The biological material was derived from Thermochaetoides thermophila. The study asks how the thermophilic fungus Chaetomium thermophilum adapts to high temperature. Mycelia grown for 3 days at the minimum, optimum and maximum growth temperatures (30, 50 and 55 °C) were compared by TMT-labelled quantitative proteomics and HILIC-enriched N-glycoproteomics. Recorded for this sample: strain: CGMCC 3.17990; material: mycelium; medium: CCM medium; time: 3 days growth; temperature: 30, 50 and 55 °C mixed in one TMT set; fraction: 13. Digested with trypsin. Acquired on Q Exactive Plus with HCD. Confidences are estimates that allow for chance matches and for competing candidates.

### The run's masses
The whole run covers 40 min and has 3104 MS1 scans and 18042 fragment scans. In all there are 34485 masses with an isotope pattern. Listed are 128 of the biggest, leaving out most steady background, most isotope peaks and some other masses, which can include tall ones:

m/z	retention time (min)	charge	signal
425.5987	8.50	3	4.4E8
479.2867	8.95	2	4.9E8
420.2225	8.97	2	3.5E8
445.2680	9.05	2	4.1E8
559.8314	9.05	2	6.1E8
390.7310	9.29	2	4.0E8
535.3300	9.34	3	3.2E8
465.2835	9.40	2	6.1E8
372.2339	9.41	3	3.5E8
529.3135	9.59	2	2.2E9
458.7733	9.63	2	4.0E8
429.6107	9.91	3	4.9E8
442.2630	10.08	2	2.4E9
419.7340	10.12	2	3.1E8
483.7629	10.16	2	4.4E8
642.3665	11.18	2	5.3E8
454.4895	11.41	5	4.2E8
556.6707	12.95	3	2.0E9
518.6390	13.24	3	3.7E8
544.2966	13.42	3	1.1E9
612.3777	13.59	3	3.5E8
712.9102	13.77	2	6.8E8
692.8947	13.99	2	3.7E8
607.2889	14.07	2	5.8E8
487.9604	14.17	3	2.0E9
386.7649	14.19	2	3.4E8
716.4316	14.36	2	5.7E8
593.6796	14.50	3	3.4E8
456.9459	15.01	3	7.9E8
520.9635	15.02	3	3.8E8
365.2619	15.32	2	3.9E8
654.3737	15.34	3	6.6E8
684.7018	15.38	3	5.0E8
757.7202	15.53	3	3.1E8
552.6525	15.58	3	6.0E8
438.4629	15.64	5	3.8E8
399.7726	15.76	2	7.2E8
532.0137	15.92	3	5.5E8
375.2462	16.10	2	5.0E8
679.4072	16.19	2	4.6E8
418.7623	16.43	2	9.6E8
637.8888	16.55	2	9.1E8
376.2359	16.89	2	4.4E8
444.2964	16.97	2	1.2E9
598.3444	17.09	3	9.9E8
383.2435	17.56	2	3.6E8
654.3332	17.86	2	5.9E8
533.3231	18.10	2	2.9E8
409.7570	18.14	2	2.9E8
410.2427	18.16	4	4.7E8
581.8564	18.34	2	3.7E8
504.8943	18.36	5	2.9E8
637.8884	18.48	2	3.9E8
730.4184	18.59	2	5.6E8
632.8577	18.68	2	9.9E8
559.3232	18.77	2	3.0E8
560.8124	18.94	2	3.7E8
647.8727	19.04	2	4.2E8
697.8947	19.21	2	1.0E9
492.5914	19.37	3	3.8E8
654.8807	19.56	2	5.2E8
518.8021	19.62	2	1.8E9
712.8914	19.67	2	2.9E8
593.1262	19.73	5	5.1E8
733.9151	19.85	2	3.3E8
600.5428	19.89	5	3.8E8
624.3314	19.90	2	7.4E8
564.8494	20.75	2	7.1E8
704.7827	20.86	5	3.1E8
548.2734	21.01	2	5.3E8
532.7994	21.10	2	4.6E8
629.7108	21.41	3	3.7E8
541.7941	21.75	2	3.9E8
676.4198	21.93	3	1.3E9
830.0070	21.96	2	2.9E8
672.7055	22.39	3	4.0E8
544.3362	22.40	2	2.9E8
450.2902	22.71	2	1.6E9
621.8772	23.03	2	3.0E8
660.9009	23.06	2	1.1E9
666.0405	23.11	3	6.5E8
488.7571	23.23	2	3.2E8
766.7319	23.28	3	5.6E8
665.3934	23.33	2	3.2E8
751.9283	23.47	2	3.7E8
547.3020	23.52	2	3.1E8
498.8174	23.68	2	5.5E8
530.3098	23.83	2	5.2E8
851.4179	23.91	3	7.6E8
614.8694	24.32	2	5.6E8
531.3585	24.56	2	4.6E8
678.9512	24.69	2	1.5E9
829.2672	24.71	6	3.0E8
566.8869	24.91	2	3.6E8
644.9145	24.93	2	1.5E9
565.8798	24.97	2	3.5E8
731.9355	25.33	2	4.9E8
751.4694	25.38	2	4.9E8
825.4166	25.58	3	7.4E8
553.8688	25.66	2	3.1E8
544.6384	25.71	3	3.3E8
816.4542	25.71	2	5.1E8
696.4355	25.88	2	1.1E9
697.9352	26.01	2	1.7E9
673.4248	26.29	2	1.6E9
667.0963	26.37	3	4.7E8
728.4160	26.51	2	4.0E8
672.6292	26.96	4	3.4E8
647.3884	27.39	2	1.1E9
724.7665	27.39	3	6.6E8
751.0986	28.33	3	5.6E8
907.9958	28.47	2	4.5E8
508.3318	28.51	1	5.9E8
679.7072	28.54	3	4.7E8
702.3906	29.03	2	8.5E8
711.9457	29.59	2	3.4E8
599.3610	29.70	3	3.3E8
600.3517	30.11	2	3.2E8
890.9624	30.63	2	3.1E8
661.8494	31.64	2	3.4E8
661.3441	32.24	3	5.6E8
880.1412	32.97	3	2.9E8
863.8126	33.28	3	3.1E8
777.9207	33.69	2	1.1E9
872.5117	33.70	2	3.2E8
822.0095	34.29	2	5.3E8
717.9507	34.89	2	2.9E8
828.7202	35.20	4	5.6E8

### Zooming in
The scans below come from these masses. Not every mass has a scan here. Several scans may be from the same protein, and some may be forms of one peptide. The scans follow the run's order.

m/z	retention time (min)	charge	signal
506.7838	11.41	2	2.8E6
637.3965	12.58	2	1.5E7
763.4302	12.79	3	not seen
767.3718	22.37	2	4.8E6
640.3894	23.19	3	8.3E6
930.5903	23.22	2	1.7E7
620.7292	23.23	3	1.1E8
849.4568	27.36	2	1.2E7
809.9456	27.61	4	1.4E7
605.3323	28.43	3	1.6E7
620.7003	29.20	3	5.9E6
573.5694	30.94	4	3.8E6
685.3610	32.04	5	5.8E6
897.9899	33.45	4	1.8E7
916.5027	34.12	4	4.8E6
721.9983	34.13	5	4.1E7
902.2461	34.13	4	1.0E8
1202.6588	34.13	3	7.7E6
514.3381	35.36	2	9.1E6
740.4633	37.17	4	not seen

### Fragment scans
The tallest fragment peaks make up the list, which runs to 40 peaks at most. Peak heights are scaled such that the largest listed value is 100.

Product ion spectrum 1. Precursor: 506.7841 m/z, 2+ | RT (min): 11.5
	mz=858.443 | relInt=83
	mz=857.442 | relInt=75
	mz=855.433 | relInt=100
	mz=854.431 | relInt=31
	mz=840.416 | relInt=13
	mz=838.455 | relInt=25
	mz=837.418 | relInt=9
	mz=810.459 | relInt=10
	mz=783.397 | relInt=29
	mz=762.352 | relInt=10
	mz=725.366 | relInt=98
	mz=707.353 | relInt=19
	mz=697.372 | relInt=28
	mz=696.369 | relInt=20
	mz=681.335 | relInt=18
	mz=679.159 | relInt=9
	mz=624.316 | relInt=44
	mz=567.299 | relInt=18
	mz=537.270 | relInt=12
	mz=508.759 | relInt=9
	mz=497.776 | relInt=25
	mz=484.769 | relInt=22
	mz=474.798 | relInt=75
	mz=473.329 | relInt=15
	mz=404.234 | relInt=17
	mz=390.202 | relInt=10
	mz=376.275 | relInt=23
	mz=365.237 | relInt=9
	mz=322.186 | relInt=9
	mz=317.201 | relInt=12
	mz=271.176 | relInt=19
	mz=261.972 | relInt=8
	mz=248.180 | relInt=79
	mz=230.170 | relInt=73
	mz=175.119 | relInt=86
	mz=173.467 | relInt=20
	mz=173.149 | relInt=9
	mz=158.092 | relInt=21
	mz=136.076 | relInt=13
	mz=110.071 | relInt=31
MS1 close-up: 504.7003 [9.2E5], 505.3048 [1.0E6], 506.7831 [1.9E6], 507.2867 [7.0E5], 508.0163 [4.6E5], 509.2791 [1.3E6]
Putative peptide: (+229.16)-SSYGTLR (confidence 0.95)
Source protein: Uncharacterized protein (CTHT_0027170, G0S6X1, Chaetomium thermophilum)
Labelled peaks: b5 = 725.366 | y1 = 175.119 | cleaved tag = 230.170 | b4 = 624.316 | a5 = 697.372 | prec-H2O++ = 497.776 | b6 = 838.455 | y1-NH3 = 158.092 | y6 = 696.369 | y2-NH3 = 271.176 | b5-H2O = 707.353 | b3 = 567.299 | b2 = 404.234 | Imm-Y = 136.076 | b1 = 317.201 | a6 = 810.459

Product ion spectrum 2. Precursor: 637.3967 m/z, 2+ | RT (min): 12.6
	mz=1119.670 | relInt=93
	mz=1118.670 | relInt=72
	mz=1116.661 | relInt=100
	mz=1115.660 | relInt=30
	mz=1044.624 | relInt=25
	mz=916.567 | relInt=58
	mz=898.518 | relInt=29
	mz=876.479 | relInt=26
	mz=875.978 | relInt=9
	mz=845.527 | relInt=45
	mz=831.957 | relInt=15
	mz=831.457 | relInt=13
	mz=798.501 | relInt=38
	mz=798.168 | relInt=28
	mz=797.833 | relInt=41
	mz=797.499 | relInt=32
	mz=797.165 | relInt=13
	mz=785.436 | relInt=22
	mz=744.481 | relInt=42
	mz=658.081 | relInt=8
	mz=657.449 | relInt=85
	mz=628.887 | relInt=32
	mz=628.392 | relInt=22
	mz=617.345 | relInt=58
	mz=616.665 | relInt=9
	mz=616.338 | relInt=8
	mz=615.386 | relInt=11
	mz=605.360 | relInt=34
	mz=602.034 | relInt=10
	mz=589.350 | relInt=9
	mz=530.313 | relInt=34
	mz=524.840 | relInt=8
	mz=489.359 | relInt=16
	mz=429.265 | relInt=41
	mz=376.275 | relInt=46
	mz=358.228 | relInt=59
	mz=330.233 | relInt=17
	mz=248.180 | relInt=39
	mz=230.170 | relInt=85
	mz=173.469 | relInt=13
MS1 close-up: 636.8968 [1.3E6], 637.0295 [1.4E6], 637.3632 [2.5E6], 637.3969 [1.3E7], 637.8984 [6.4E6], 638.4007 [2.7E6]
Putative peptide: (+229.16)-QATSPALK(+229.16) (confidence 0.99)
Source protein: DUF7918 domain-containing protein (CTHT_0042800, G0SAM4, Chaetomium thermophilum)
Labelled peaks: cleaved tag = 230.170 | y4 = 657.449 | b1 = 358.228 | b4 = 617.345 | y7 = 916.567 | y1 = 376.275 | y6 = 845.527 | y5 = 744.481 | b2 = 429.265 | b3 = 530.313 | prec-NH3++ = 628.887 | b7 = 898.518 | b6 = 785.436 | prec-H2O++ = 628.392 | a1 = 330.233 | y2 = 489.359 | a4 = 589.350

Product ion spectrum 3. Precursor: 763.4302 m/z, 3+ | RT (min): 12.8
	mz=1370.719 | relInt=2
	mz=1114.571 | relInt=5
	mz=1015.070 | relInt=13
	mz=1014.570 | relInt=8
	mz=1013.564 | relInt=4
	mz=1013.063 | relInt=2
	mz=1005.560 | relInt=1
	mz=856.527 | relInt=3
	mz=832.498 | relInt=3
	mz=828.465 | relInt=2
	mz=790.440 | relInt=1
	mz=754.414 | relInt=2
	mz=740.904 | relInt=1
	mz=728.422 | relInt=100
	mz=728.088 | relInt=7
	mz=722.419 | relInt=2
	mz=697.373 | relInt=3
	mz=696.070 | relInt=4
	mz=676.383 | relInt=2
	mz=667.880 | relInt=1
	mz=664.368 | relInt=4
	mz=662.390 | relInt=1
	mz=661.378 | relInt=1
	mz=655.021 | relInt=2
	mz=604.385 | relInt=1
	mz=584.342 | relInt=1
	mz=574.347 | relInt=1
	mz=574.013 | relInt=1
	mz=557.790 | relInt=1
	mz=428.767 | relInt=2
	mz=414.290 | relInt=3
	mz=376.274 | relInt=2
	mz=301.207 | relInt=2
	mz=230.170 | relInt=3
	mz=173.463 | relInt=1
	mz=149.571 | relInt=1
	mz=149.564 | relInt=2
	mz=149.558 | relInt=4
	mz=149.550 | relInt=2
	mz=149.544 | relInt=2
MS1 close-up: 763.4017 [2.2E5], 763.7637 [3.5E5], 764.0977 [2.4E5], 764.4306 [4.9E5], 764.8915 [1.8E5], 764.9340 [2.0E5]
Putative peptide: no confident match

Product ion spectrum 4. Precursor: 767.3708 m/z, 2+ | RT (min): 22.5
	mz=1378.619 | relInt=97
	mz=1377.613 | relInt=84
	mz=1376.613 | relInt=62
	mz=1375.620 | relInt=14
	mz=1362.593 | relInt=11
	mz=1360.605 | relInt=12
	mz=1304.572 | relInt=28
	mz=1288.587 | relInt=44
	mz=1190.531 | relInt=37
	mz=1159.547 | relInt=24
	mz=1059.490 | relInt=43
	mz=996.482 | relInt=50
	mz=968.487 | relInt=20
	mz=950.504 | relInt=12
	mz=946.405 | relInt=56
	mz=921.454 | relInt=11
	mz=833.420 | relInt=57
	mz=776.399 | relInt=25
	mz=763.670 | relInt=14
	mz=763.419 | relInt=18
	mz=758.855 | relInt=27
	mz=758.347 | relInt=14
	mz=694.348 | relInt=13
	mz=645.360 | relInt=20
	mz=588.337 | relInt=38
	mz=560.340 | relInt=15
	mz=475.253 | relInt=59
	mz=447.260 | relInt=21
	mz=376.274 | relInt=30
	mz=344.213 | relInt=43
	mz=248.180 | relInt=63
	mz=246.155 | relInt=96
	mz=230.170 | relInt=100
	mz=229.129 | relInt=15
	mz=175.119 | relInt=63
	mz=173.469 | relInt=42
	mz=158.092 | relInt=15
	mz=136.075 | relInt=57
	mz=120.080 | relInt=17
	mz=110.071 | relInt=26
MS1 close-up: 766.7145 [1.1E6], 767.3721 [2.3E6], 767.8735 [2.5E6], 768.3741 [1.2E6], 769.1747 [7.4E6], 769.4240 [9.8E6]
Putative peptide: (+229.16)-NMIGMGYYEAR (confidence 0.99)
Source protein: Glycine cleavage system P protein (CTHT_0010930, G0S0R1, Chaetomium thermophilum)
Labelled peaks: cleaved tag = 230.170 | y2 = 246.155 | y1 = 175.119 | b2 = 475.253 | b6 = 833.420 | Imm-Y = 136.075 | y8 = 946.405 | b7 = 996.482 | b9 = 1288.587 | b1 = 344.213 | y9 = 1059.490 | b3 = 588.337 | y10 = 1190.531 | prec-NH3++ = 758.855 | b5 = 776.399 | b8 = 1159.547 | a2 = 447.260 | a7 = 968.487 | b4 = 645.360 | a3 = 560.340 | y2-NH3 = 229.129 | y1-NH3 = 158.092 | y6 = 758.347

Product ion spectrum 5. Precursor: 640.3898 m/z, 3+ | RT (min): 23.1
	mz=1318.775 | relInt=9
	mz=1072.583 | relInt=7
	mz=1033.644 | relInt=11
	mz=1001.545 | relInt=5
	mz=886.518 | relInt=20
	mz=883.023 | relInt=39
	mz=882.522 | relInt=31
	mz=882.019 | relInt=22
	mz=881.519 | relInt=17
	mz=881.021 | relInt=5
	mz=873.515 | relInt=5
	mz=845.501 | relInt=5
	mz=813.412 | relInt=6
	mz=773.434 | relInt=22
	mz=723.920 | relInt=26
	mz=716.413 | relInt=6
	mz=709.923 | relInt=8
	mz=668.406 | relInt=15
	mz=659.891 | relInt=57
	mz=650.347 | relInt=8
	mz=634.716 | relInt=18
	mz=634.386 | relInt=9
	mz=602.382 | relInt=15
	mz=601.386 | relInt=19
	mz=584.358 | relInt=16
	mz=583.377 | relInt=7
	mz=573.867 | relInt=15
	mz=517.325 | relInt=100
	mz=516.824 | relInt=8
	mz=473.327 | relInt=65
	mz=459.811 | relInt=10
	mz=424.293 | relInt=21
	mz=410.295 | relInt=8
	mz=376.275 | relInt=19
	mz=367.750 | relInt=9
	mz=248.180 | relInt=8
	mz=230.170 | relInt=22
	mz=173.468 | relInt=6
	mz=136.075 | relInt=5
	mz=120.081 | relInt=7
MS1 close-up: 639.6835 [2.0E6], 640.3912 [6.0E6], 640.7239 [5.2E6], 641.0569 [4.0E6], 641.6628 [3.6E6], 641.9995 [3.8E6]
Putative peptide: (+229.16)-K(+229.16)FLADLGDQPK(+229.16) (confidence 0.99)
Source protein: Sulfite reductase [NADPH] flavoprotein component-like protein (CTHT_0043350, G0S8T8, Chaetomium thermophilum)
Labelled peaks: b5++ = 517.325 | y2 = 473.327 | b8++ = 659.891 | b9++ = 723.920 | cleaved tag = 230.170 | y5 = 773.434 | b3++ = 424.293 | y6 = 886.518 | y3 = 601.386 | y1 = 376.275 | prec-NH3+++ = 634.716 | y3-NH3 = 584.358 | b7++ = 602.382 | b6++ = 573.867 | b5 = 1033.644 | b4++ = 459.811 | prec-H2O+++ = 634.386 | b2++ = 367.750 | b8 = 1318.775 | y8 = 1072.583 | y3-H2O = 583.377 | Imm-F = 120.081 | y4 = 716.413 | y7 = 1001.545

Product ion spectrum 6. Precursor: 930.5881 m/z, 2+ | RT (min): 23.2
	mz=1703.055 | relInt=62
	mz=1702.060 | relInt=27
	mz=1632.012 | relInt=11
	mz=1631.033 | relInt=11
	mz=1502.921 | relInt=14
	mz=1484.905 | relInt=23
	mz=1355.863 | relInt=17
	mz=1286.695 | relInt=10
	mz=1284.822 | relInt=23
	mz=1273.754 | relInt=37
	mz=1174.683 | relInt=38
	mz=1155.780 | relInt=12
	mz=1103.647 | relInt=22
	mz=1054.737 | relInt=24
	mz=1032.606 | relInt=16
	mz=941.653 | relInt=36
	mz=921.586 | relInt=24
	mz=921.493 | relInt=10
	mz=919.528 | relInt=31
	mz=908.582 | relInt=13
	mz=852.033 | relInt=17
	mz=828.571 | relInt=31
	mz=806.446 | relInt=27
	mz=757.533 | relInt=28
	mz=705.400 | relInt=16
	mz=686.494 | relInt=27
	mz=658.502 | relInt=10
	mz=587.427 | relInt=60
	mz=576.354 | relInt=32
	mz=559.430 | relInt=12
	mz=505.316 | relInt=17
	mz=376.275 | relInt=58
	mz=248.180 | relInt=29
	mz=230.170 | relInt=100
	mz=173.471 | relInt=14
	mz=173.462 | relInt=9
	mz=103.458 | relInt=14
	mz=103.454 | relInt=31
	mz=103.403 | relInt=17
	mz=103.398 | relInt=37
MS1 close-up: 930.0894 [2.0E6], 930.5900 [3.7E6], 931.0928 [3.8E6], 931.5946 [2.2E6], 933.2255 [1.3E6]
Putative peptide: (+229.16)-K(+229.16)VAAILTEAEK(+229.16) (confidence 0.99)
Source protein: Profilin (CTHT_0032700, G0S593, Chaetomium thermophilum)
Labelled peaks: cleaved tag = 230.170 | b1 = 587.427 | y1 = 376.275 | y9 = 1174.683 | y10 = 1273.754 | b5 = 941.653 | y3 = 576.354 | b4 = 828.571 | y6 = 919.528 | b3 = 757.533 | y5 = 806.446 | b2 = 686.494 | prec-H2O++ = 921.586 | b6 = 1054.737 | b10 = 1484.905 | b8 = 1284.822 | y8 = 1103.647 | b9 = 1355.863 | y2 = 505.316 | y7 = 1032.606 | y4 = 705.400 | b7 = 1155.780 | a1 = 559.430 | a2 = 658.502

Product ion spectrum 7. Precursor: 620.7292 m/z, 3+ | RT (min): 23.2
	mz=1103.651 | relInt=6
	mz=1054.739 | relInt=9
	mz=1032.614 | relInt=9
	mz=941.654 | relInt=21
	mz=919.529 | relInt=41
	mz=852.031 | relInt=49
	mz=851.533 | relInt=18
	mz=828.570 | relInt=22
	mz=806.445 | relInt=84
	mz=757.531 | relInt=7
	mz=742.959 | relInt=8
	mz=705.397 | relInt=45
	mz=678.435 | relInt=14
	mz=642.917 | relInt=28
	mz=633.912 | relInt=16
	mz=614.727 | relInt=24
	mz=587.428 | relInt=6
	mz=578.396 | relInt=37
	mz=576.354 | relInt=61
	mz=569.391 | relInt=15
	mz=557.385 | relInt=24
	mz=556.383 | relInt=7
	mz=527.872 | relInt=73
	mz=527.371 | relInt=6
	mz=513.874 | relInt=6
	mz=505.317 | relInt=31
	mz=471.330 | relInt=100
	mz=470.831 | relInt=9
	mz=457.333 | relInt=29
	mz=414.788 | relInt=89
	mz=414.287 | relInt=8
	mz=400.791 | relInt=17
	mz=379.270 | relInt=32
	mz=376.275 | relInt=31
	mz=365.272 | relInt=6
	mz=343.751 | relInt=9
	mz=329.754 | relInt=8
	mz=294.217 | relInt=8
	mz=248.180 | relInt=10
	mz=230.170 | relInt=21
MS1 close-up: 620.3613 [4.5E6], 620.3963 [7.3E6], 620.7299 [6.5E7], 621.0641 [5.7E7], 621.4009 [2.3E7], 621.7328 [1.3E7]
The same neutral mass as scan 6, in a different charge state and at about the same time. Recurring here: that scan's y1, y2, y3, y4, y5, y6, y7 and y8.
Putative peptide: (+229.16)-K(+229.16)VAAILTEAEK(+229.16) (confidence 0.99)
Source protein: Profilin (CTHT_0032700, G0S593, Chaetomium thermophilum)
Labelled peaks: b5++ = 471.330 | b4++ = 414.788 | y5 = 806.445 | b6++ = 527.872 | y3 = 576.354 | y4 = 705.397 | y6 = 919.529 | b7++ = 578.396 | b3++ = 379.270 | y1 = 376.275 | y2 = 505.317 | b8++ = 642.917 | prec-H2O+++ = 614.727 | b4 = 828.570 | cleaved tag = 230.170 | b5 = 941.654 | b8-H2O++ = 633.912 | b7-H2O++ = 569.391 | b9++ = 678.435 | b2++ = 343.751 | y7 = 1032.614 | b6 = 1054.739 | b10++ = 742.959 | b1++ = 294.217 | b3 = 757.531 | y8 = 1103.651 | b1 = 587.428

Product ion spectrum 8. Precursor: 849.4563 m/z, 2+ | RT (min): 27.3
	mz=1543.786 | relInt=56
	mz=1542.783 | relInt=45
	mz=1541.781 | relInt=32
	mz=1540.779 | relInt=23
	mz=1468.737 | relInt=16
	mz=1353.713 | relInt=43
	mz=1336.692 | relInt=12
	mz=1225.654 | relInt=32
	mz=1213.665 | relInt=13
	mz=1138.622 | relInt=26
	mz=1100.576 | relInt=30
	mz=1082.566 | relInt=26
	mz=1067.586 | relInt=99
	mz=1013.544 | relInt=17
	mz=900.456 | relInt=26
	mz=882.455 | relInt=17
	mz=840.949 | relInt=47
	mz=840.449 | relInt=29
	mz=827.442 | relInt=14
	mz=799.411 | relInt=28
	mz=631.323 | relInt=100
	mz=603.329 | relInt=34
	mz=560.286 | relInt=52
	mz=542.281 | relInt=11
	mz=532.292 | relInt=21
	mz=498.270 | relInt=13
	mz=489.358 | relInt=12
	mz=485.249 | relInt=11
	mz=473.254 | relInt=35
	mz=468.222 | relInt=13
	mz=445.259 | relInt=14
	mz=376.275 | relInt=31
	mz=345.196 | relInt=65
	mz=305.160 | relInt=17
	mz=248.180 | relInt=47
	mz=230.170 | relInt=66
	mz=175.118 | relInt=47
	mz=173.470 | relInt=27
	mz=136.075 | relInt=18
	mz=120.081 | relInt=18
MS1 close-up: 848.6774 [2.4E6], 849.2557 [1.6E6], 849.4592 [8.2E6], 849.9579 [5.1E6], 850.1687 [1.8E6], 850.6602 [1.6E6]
Putative peptide: (+229.16)-DQSAPATLSIYFR (confidence 0.99)
Source protein: Ribosomal protein/NADH dehydrogenase domain-containing protein (CTHT_0008640, G0S040, Chaetomium thermophilum)
Labelled peaks: b4 = 631.323 | y9 = 1067.586 | cleaved tag = 230.170 | b1 = 345.196 | b3 = 560.286 | prec-NH3++ = 840.949 | y1 = 175.118 | y12 = 1353.713 | b2 = 473.254 | a4 = 603.329 | y11 = 1225.654 | b9 = 1100.576 | prec-H2O++ = 840.449 | b6 = 799.411 | b7 = 900.456 | b9-H2O = 1082.566 | y10 = 1138.622 | a3 = 532.292 | Imm-F = 120.081 | Imm-Y = 136.075 | b7-H2O = 882.455 | y2-NH3 = 305.160 | b8 = 1013.544 | a2 = 445.259 | y3-NH3 = 468.222 | b10 = 1213.665 | y12-NH3 = 1336.692 | y3 = 485.249 | b3-H2O = 542.281

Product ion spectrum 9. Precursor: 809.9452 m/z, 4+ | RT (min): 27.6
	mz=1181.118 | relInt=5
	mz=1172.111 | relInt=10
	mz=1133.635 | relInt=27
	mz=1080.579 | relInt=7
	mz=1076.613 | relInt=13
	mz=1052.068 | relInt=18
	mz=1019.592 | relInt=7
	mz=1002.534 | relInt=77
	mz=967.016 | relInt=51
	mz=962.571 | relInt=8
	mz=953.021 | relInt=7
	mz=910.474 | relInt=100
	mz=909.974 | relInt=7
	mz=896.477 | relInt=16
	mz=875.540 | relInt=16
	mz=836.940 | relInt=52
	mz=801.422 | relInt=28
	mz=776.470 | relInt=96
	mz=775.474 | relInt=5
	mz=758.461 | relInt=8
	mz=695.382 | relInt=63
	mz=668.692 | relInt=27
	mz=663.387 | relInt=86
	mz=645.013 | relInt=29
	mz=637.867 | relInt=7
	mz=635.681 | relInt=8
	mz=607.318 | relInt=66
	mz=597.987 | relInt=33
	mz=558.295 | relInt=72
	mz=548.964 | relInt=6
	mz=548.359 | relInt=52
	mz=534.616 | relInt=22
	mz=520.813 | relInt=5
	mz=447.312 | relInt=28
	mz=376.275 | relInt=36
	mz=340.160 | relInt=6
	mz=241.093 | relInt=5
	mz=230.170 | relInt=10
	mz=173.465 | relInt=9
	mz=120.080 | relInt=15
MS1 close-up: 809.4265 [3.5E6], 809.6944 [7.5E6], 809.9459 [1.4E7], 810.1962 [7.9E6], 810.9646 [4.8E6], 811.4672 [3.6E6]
Putative peptide: (+229.16)-AAINWVRPHDPDAFLAVGGGSVIDTAK(+229.16) selected as M+1 (confidence 0.99)
Source protein: Sulfite reductase [NADPH] flavoprotein component-like protein (CTHT_0043350, G0S8T8, Chaetomium thermophilum)
Labelled peaks: b14++ = 910.474 | y5 = 776.470 | y4 = 663.387 | b16++ = 1002.534 | b13+++ = 558.295 | b14+++ = 607.318 | b10++ = 695.382 | y3 = 548.359 | b13++ = 836.940 | b15++ = 967.016 | y1 = 376.275 | b15+++ = 645.013 | y2 = 447.312 | b12++ = 801.422 | b16+++ = 668.692 | y10 = 1133.635 | b12+++ = 534.616 | b17++ = 1052.068 | y6 = 875.540 | Imm-F = 120.080 | y9 = 1076.613 | cleaved tag = 230.170 | b21-H2O++ = 1172.111 | y7 = 962.571 | y5-H2O = 758.461 | b9++ = 637.867 | b18++ = 1080.579 | y8 = 1019.592 | b21++ = 1181.118 | b7++ = 520.813

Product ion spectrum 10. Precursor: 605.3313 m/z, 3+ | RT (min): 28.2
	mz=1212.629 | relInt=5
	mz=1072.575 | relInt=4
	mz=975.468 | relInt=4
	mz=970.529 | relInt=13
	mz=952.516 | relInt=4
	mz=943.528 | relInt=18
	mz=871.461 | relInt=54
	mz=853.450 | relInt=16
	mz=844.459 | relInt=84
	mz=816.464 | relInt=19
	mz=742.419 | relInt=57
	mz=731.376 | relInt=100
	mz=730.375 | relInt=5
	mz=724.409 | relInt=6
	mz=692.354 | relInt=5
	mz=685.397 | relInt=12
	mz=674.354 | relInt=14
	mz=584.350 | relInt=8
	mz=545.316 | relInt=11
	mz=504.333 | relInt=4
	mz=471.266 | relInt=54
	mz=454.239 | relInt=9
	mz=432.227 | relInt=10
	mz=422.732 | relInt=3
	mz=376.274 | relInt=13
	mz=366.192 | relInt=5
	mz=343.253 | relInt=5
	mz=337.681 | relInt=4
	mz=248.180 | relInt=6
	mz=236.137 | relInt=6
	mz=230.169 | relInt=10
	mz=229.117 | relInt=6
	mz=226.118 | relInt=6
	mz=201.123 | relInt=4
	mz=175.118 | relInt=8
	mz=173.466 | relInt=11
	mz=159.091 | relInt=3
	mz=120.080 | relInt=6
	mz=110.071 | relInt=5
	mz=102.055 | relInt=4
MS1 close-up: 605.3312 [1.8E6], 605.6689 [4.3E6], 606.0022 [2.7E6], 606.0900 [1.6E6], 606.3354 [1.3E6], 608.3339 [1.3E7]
Putative peptide: (+229.16)-SDIEGLVEGTLPQAR (confidence 0.99)
Source protein: Sulfite reductase [NADPH] flavoprotein component-like protein (CTHT_0043350, G0S8T8, Chaetomium thermophilum)
Labelled peaks: b5 = 731.376 | b6 = 844.459 | y7 = 742.419 | y8 = 871.461 | y4 = 471.266 | a6 = 816.464 | b7 = 943.528 | y8-H2O = 853.450 | b4 = 674.354 | y9 = 970.529 | y6 = 685.397 | b3 = 545.316 | b2 = 432.227 | cleaved tag = 230.169 | y4-NH3 = 454.239 | y1 = 175.118 | y5 = 584.350 | y7-H2O = 724.409 | y4++ = 236.137 | DI internal = 229.117 | PQ internal = 226.118 | b10-H2O = 1212.629 | DI-CO internal = 201.123 | Imm-E = 102.055 | y9-H2O = 952.516 | b8 = 1072.575

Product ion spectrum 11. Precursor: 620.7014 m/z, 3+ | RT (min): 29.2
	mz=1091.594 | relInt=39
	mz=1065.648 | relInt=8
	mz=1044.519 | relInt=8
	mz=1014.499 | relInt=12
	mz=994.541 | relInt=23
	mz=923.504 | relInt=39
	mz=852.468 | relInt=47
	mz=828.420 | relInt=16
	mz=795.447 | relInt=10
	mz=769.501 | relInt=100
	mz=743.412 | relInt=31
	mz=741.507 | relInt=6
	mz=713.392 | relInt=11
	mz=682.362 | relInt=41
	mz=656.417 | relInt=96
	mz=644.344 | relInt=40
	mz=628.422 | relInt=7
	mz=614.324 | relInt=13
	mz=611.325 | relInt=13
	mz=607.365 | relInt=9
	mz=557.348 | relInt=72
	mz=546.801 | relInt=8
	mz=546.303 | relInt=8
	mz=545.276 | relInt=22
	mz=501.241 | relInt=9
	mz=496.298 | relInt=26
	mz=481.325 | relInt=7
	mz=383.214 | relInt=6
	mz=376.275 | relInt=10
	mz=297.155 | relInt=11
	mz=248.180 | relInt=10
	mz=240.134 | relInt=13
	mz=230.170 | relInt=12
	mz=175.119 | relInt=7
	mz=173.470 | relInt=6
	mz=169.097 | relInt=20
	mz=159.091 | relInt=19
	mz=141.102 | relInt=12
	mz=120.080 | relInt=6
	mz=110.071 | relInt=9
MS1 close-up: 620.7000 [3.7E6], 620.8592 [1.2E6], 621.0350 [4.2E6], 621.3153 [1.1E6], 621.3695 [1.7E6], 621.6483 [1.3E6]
Putative peptide: (+229.16)-VLDVLPAAGIADLHAR (confidence 0.99)
Source protein: Sulfite reductase [NADPH] flavoprotein component-like protein (CTHT_0043350, G0S8T8, Chaetomium thermophilum)
Labelled peaks: b5 = 769.501 | b4 = 656.417 | b3 = 557.348 | y8 = 852.468 | y6 = 682.362 | y11 = 1091.594 | y9 = 923.504 | y4 = 496.298 | y10 = 994.541 | PA internal = 169.097 | y5 = 611.325 | PAA internal = 240.134 | PA-CO internal = 141.102 | cleaved tag = 230.170 | PAAG internal = 297.155 | y7 = 795.447 | Imm-H = 110.071 | y11++ 13C = 546.801 | b9 = 1065.648 | y11++ = 546.303 | y1 = 175.119 | a4 = 628.422 | y3 = 383.214 | a5 = 741.507

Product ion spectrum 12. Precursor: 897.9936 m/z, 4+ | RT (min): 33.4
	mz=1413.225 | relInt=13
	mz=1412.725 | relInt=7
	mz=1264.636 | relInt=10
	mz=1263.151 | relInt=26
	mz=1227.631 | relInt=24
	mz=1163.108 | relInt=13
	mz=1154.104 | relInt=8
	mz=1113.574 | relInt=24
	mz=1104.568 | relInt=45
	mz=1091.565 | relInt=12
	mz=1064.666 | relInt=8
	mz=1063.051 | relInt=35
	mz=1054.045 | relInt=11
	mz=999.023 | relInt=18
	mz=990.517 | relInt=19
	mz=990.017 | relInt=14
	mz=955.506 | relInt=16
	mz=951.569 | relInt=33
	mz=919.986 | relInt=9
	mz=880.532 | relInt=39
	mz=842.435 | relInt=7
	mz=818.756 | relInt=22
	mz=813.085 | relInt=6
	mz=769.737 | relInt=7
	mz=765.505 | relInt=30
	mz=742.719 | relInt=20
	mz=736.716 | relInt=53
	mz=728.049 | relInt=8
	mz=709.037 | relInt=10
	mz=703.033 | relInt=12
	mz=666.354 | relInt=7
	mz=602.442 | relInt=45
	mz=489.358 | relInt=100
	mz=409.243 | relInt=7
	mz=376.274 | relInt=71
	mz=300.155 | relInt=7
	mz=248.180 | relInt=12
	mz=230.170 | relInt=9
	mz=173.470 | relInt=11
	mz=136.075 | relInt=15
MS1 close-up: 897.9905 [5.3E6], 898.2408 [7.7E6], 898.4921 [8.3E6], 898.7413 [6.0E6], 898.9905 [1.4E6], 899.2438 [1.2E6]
Putative peptide: (+229.16)-Q(-17.03)AILIGHHGENTIAGNASQTVEALADYLIK(+229.16) (confidence 0.20); (+229.16)-QAILIGHHGEN(-17.03)TIAGNASQTVEALADYLIK(+229.16) (confidence 0.05); (+229.16)-QAILIGHHGENTIAGN(-17.03)ASQTVEALADYLIK(+229.16) (confidence 0.05); another sequence or form (confidence 0.70)
Same sequence; the site is what is uncertain.
Source protein: Profilin (CTHT_0032700, G0S593, Chaetomium thermophilum), if the peptide is right
Labelled peaks (best match): y2 = 489.358 | y1 = 376.274 | b20-H2O++ = 1104.568 | y3 = 602.442 | y5 = 880.532 | b19++ = 1063.051 | y6 = 951.569 | y4 = 765.505 | b23++ = 1263.151 | b22++ = 1227.631 | b20++ = 1113.574 | b22+++ = 818.756 | b20+++ = 742.719 | b18-NH3++ = 990.517 | b18++ = 999.023 | b17++ = 955.506 | Imm-Y = 136.075 | b18-H2O++ = 990.017 | b21++ = 1163.108 | b26++ 13C = 1413.225 | b19-H2O++ = 1054.045 | b19+++ = 709.037 | cleaved tag = 230.170 | b16++ = 919.986 | b21-H2O++ = 1154.104 | VEA internal = 300.155 | b23+++ = 842.435 | b26++ = 1412.725 | b18+++ = 666.354

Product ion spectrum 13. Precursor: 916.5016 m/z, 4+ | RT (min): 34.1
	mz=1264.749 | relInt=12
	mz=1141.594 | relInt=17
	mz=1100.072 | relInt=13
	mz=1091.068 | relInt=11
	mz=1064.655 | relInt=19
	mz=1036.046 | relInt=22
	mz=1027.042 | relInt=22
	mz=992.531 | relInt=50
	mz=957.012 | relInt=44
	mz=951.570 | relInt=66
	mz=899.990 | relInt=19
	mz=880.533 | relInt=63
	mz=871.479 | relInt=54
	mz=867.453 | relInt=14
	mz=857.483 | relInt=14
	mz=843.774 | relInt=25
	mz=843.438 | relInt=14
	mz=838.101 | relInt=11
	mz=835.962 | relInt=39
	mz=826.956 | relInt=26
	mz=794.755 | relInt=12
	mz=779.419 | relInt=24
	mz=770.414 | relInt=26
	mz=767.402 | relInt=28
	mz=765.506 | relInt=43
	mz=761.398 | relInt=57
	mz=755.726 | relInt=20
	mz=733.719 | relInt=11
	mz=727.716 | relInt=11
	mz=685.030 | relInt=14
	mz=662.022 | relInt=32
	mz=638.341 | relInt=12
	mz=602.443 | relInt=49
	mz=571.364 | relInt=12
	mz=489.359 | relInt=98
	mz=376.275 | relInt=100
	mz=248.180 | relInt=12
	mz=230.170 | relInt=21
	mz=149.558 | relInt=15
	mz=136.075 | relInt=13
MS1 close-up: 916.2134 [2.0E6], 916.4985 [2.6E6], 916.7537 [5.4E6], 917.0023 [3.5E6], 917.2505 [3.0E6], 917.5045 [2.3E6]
Putative peptide: (+229.16)-QAILIGHH(+57.02)GENTIAGNASQTVEALADYLIK(+229.16) (confidence 0.30); (+229.16)-QAILIGH(+57.02)HGENTIAGNASQTVEALADYLIK(+229.16) (confidence 0.30); (+229.16)-QAILIGHHGE(+57.02)NTIAGNASQTVEALADYLIK(+229.16) (confidence 0.10); another sequence or form (confidence 0.30)
Same sequence; the site is what is uncertain.
Source protein: Profilin (CTHT_0032700, G0S593, Chaetomium thermophilum), if the peptide is right
Labelled peaks (best match): y1 = 376.275 | y2 = 489.359 | y6 = 951.570 | y5 = 880.533 | b14++ = 871.479 | b17++ = 992.531 | y3 = 602.443 | b16++ = 957.012 | y4 = 765.506 | b13++ = 835.962 | b17+++ = 662.022 | b20+++ = 767.402 | b12-H2O++ = 770.414 | b13-H2O++ = 826.956 | b22+++ 13C = 843.774 | b12++ = 779.419 | b18++ = 1036.046 | b18-H2O++ = 1027.042 | cleaved tag = 230.170 | y7 = 1064.655 | b15++ = 899.990 | b20-H2O++ = 1141.594 | b22+++ = 843.438 | b19++ = 1100.072 | Imm-Y = 136.075 | b16+++ = 638.341 | b19+++ = 733.719 | b19-H2O++ = 1091.068

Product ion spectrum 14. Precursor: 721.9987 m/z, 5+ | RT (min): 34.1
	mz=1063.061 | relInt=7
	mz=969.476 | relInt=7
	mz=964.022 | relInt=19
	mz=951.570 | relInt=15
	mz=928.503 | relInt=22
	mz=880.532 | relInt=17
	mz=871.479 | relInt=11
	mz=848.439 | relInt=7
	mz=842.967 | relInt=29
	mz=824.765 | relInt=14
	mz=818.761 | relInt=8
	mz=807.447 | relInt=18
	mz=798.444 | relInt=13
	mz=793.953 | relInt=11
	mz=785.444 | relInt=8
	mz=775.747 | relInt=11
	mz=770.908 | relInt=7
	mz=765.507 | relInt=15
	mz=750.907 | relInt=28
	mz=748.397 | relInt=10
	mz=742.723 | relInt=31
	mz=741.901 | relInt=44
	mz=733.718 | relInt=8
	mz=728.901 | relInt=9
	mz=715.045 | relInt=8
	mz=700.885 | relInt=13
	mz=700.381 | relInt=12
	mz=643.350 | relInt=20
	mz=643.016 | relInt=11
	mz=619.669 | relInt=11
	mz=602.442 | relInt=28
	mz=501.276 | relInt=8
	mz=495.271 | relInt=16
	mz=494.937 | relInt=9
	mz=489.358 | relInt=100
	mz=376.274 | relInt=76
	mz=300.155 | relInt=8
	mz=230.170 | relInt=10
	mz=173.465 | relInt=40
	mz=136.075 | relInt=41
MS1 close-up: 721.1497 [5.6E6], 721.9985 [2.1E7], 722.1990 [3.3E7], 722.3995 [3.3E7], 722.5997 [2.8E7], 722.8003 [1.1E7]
Putative peptide: (+229.16)-QAILIGHHGENTIAGNASQTVEALADYLIK(+229.16) (confidence 0.90)
Source protein: Profilin (CTHT_0032700, G0S593, Chaetomium thermophilum)
Labelled peaks: y2 = 489.358 | y1 = 376.274 | b12-H2O++ = 741.901 | Imm-Y = 136.075 | b14++ = 842.967 | b12++ = 750.907 | y3 = 602.442 | b16++ = 928.503 | b17+++ 13C = 643.350 | b17++ = 964.022 | b13++ = 807.447 | y5 = 880.532 | y6 = 951.570 | y4 = 765.507 | b13-H2O++ = 798.444 | b11++ 13C = 700.885 | b11++ = 700.381 | b15++ = 871.479 | b17+++ = 643.016 | cleaved tag = 230.170 | b20+++ = 748.397 | VEA internal = 300.155 | b19-NH3++ = 1063.061

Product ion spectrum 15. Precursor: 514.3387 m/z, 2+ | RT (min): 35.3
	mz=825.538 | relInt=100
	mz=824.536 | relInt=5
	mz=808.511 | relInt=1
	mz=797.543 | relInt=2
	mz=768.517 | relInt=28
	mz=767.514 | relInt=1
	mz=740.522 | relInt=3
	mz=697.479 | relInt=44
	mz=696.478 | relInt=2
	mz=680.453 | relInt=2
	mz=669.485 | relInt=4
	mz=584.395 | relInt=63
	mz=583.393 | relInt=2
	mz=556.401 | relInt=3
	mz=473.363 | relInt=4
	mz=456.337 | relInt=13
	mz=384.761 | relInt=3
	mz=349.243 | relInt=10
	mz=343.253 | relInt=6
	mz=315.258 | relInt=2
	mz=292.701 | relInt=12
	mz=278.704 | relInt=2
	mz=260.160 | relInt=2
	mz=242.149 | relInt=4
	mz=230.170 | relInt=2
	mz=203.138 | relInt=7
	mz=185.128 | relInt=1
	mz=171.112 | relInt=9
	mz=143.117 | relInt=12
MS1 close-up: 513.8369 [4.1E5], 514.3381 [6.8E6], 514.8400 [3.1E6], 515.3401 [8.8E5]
Putative peptide: (+229.16)-LLQLAGLA (confidence 0.95)
Source protein: Maintenance of ploidy protein mob2 (CTHT_0052780, G0SDS1, Chaetomium thermophilum)
Labelled peaks: b6 = 825.538 | b3 = 584.395 | b4 = 697.479 | b5 = 768.517 | b2 = 456.337 | GL-CO internal = 143.117 | GL internal = 171.112 | y2 = 203.138 | b1 = 343.253 | a4 = 669.485 | y3-H2O = 242.149 | a3 = 556.401 | a5 = 740.522 | cleaved tag = 230.170 | a6 = 797.543 | a1 = 315.258 | y3 = 260.160 | b4-NH3 = 680.453 | b6-NH3 = 808.511 | y2-H2O = 185.128

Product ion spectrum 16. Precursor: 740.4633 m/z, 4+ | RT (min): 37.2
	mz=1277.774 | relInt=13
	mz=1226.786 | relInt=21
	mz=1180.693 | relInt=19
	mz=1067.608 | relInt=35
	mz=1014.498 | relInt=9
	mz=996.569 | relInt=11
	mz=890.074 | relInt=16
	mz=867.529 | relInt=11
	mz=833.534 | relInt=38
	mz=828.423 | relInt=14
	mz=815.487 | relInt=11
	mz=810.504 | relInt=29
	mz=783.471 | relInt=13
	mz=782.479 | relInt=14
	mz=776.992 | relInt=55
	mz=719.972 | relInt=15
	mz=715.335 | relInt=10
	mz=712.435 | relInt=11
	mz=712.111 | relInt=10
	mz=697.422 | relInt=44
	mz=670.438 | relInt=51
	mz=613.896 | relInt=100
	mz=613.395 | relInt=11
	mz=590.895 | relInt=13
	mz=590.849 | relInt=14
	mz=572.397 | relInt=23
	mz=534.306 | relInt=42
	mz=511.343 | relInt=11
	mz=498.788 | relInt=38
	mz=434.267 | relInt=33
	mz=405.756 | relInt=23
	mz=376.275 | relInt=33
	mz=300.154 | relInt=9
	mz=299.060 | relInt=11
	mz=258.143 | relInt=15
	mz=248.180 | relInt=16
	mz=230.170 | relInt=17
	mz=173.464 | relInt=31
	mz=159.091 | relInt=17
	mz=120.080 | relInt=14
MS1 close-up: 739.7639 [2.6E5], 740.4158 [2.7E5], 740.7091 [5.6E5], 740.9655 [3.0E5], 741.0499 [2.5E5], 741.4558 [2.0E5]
Putative peptide: (+229.16)-APLWLGEALLLNVLPAK(+229.16)EPVK(+229.16) (confidence 0.99)
Source protein: WD40 repeat-containing protein (CTHT_0004660, G0RXX8, Chaetomium thermophilum)
Labelled peaks: y7++ = 613.896 | y10++ = 776.992 | y8++ = 670.438 | b4 = 697.422 | y11++ = 833.534 | b8 = 1067.608 | y1 = 376.275 | b5 = 810.504 | y3 = 572.397 | y7 = 1226.786 | b9 = 1180.693 | cleaved tag = 230.170 | Imm-W = 159.091 | y12++ = 890.074 | y9++ = 719.972 | b6 = 867.529 | b3 = 511.343 | b7 = 996.569 | LGE internal = 300.154

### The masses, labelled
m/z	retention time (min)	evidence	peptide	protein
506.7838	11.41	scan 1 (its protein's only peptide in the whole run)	(+229.16)-SSYGTLR	Uncharacterized protein (G0S6X1) (rests on one peptide)
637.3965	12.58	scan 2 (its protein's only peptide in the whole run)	(+229.16)-QATSPALK(+229.16)	DUF7918 domain-containing protein (G0SAM4) (rests on one peptide)
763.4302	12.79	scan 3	unassigned	-
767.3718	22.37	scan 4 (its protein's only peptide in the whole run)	(+229.16)-NMIGMGYYEAR	Glycine cleavage system P protein (G0S0R1) (rests on one peptide)
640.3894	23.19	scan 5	(+229.16)-K(+229.16)FLADLGDQPK(+229.16)	Sulfite reductase [NADPH] flavoprotein component-like protein (G0S8T8)
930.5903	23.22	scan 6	(+229.16)-K(+229.16)VAAILTEAEK(+229.16)	Profilin (G0S593)
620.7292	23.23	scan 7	(+229.16)-K(+229.16)VAAILTEAEK(+229.16)	Profilin (G0S593)
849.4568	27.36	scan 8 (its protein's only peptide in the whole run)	(+229.16)-DQSAPATLSIYFR	Ribosomal protein/NADH dehydrogenase domain-containing protein (G0S040) (rests on one peptide)
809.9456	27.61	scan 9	(+229.16)-AAINWVRPHDPDAFLAVGGGSVIDTAK(+229.16) selected as M+1	Sulfite reductase [NADPH] flavoprotein component-like protein (G0S8T8)
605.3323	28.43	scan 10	(+229.16)-SDIEGLVEGTLPQAR	Sulfite reductase [NADPH] flavoprotein component-like protein (G0S8T8)
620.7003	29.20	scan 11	(+229.16)-VLDVLPAAGIADLHAR	Sulfite reductase [NADPH] flavoprotein component-like protein (G0S8T8)
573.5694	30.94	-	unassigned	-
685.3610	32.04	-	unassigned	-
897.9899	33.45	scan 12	(+229.16)-Q(-17.03)AILIGHHGENTIAGNASQTVEALADYLIK(+229.16) (only a guess)	Profilin (G0S593), if the peptide is right
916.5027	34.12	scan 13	(+229.16)-QAILIGHH(+57.02)GENTIAGNASQTVEALADYLIK(+229.16) (only a guess)	Profilin (G0S593), if the peptide is right
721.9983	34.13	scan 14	(+229.16)-QAILIGHHGENTIAGNASQTVEALADYLIK(+229.16)	Profilin (G0S593)
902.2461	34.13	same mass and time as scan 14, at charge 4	(+229.16)-QAILIGHHGENTIAGNASQTVEALADYLIK(+229.16)	Profilin (G0S593)
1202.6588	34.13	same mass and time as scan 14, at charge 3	(+229.16)-QAILIGHHGENTIAGNASQTVEALADYLIK(+229.16)	Profilin (G0S593)
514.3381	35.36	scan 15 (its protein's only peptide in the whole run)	(+229.16)-LLQLAGLA	Maintenance of ploidy protein mob2 (G0SDS1) (rests on one peptide)
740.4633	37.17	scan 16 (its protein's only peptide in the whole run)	(+229.16)-APLWLGEALLLNVLPAK(+229.16)EPVK(+229.16)	WD40 repeat-containing protein (G0RXX8) (rests on one peptide)

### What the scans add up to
- Scans 5, 9, 10 and 11: 4 peptides of Sulfite reductase [NADPH] flavoprotein component-like protein (CTHT_0043350, G0S8T8, Chaetomium thermophilum). These scans cover residues 197-212, 1185-1211, 1466-1476 and 1486-1500 of its 1530 residues.
- Scans 6, 7 and 14: 2 peptides of Profilin (CTHT_0032700, G0S593, Chaetomium thermophilum). These scans cover residues 46-56 and 105-134 of its 137 residues. Scans 12 and 13 may belong here too.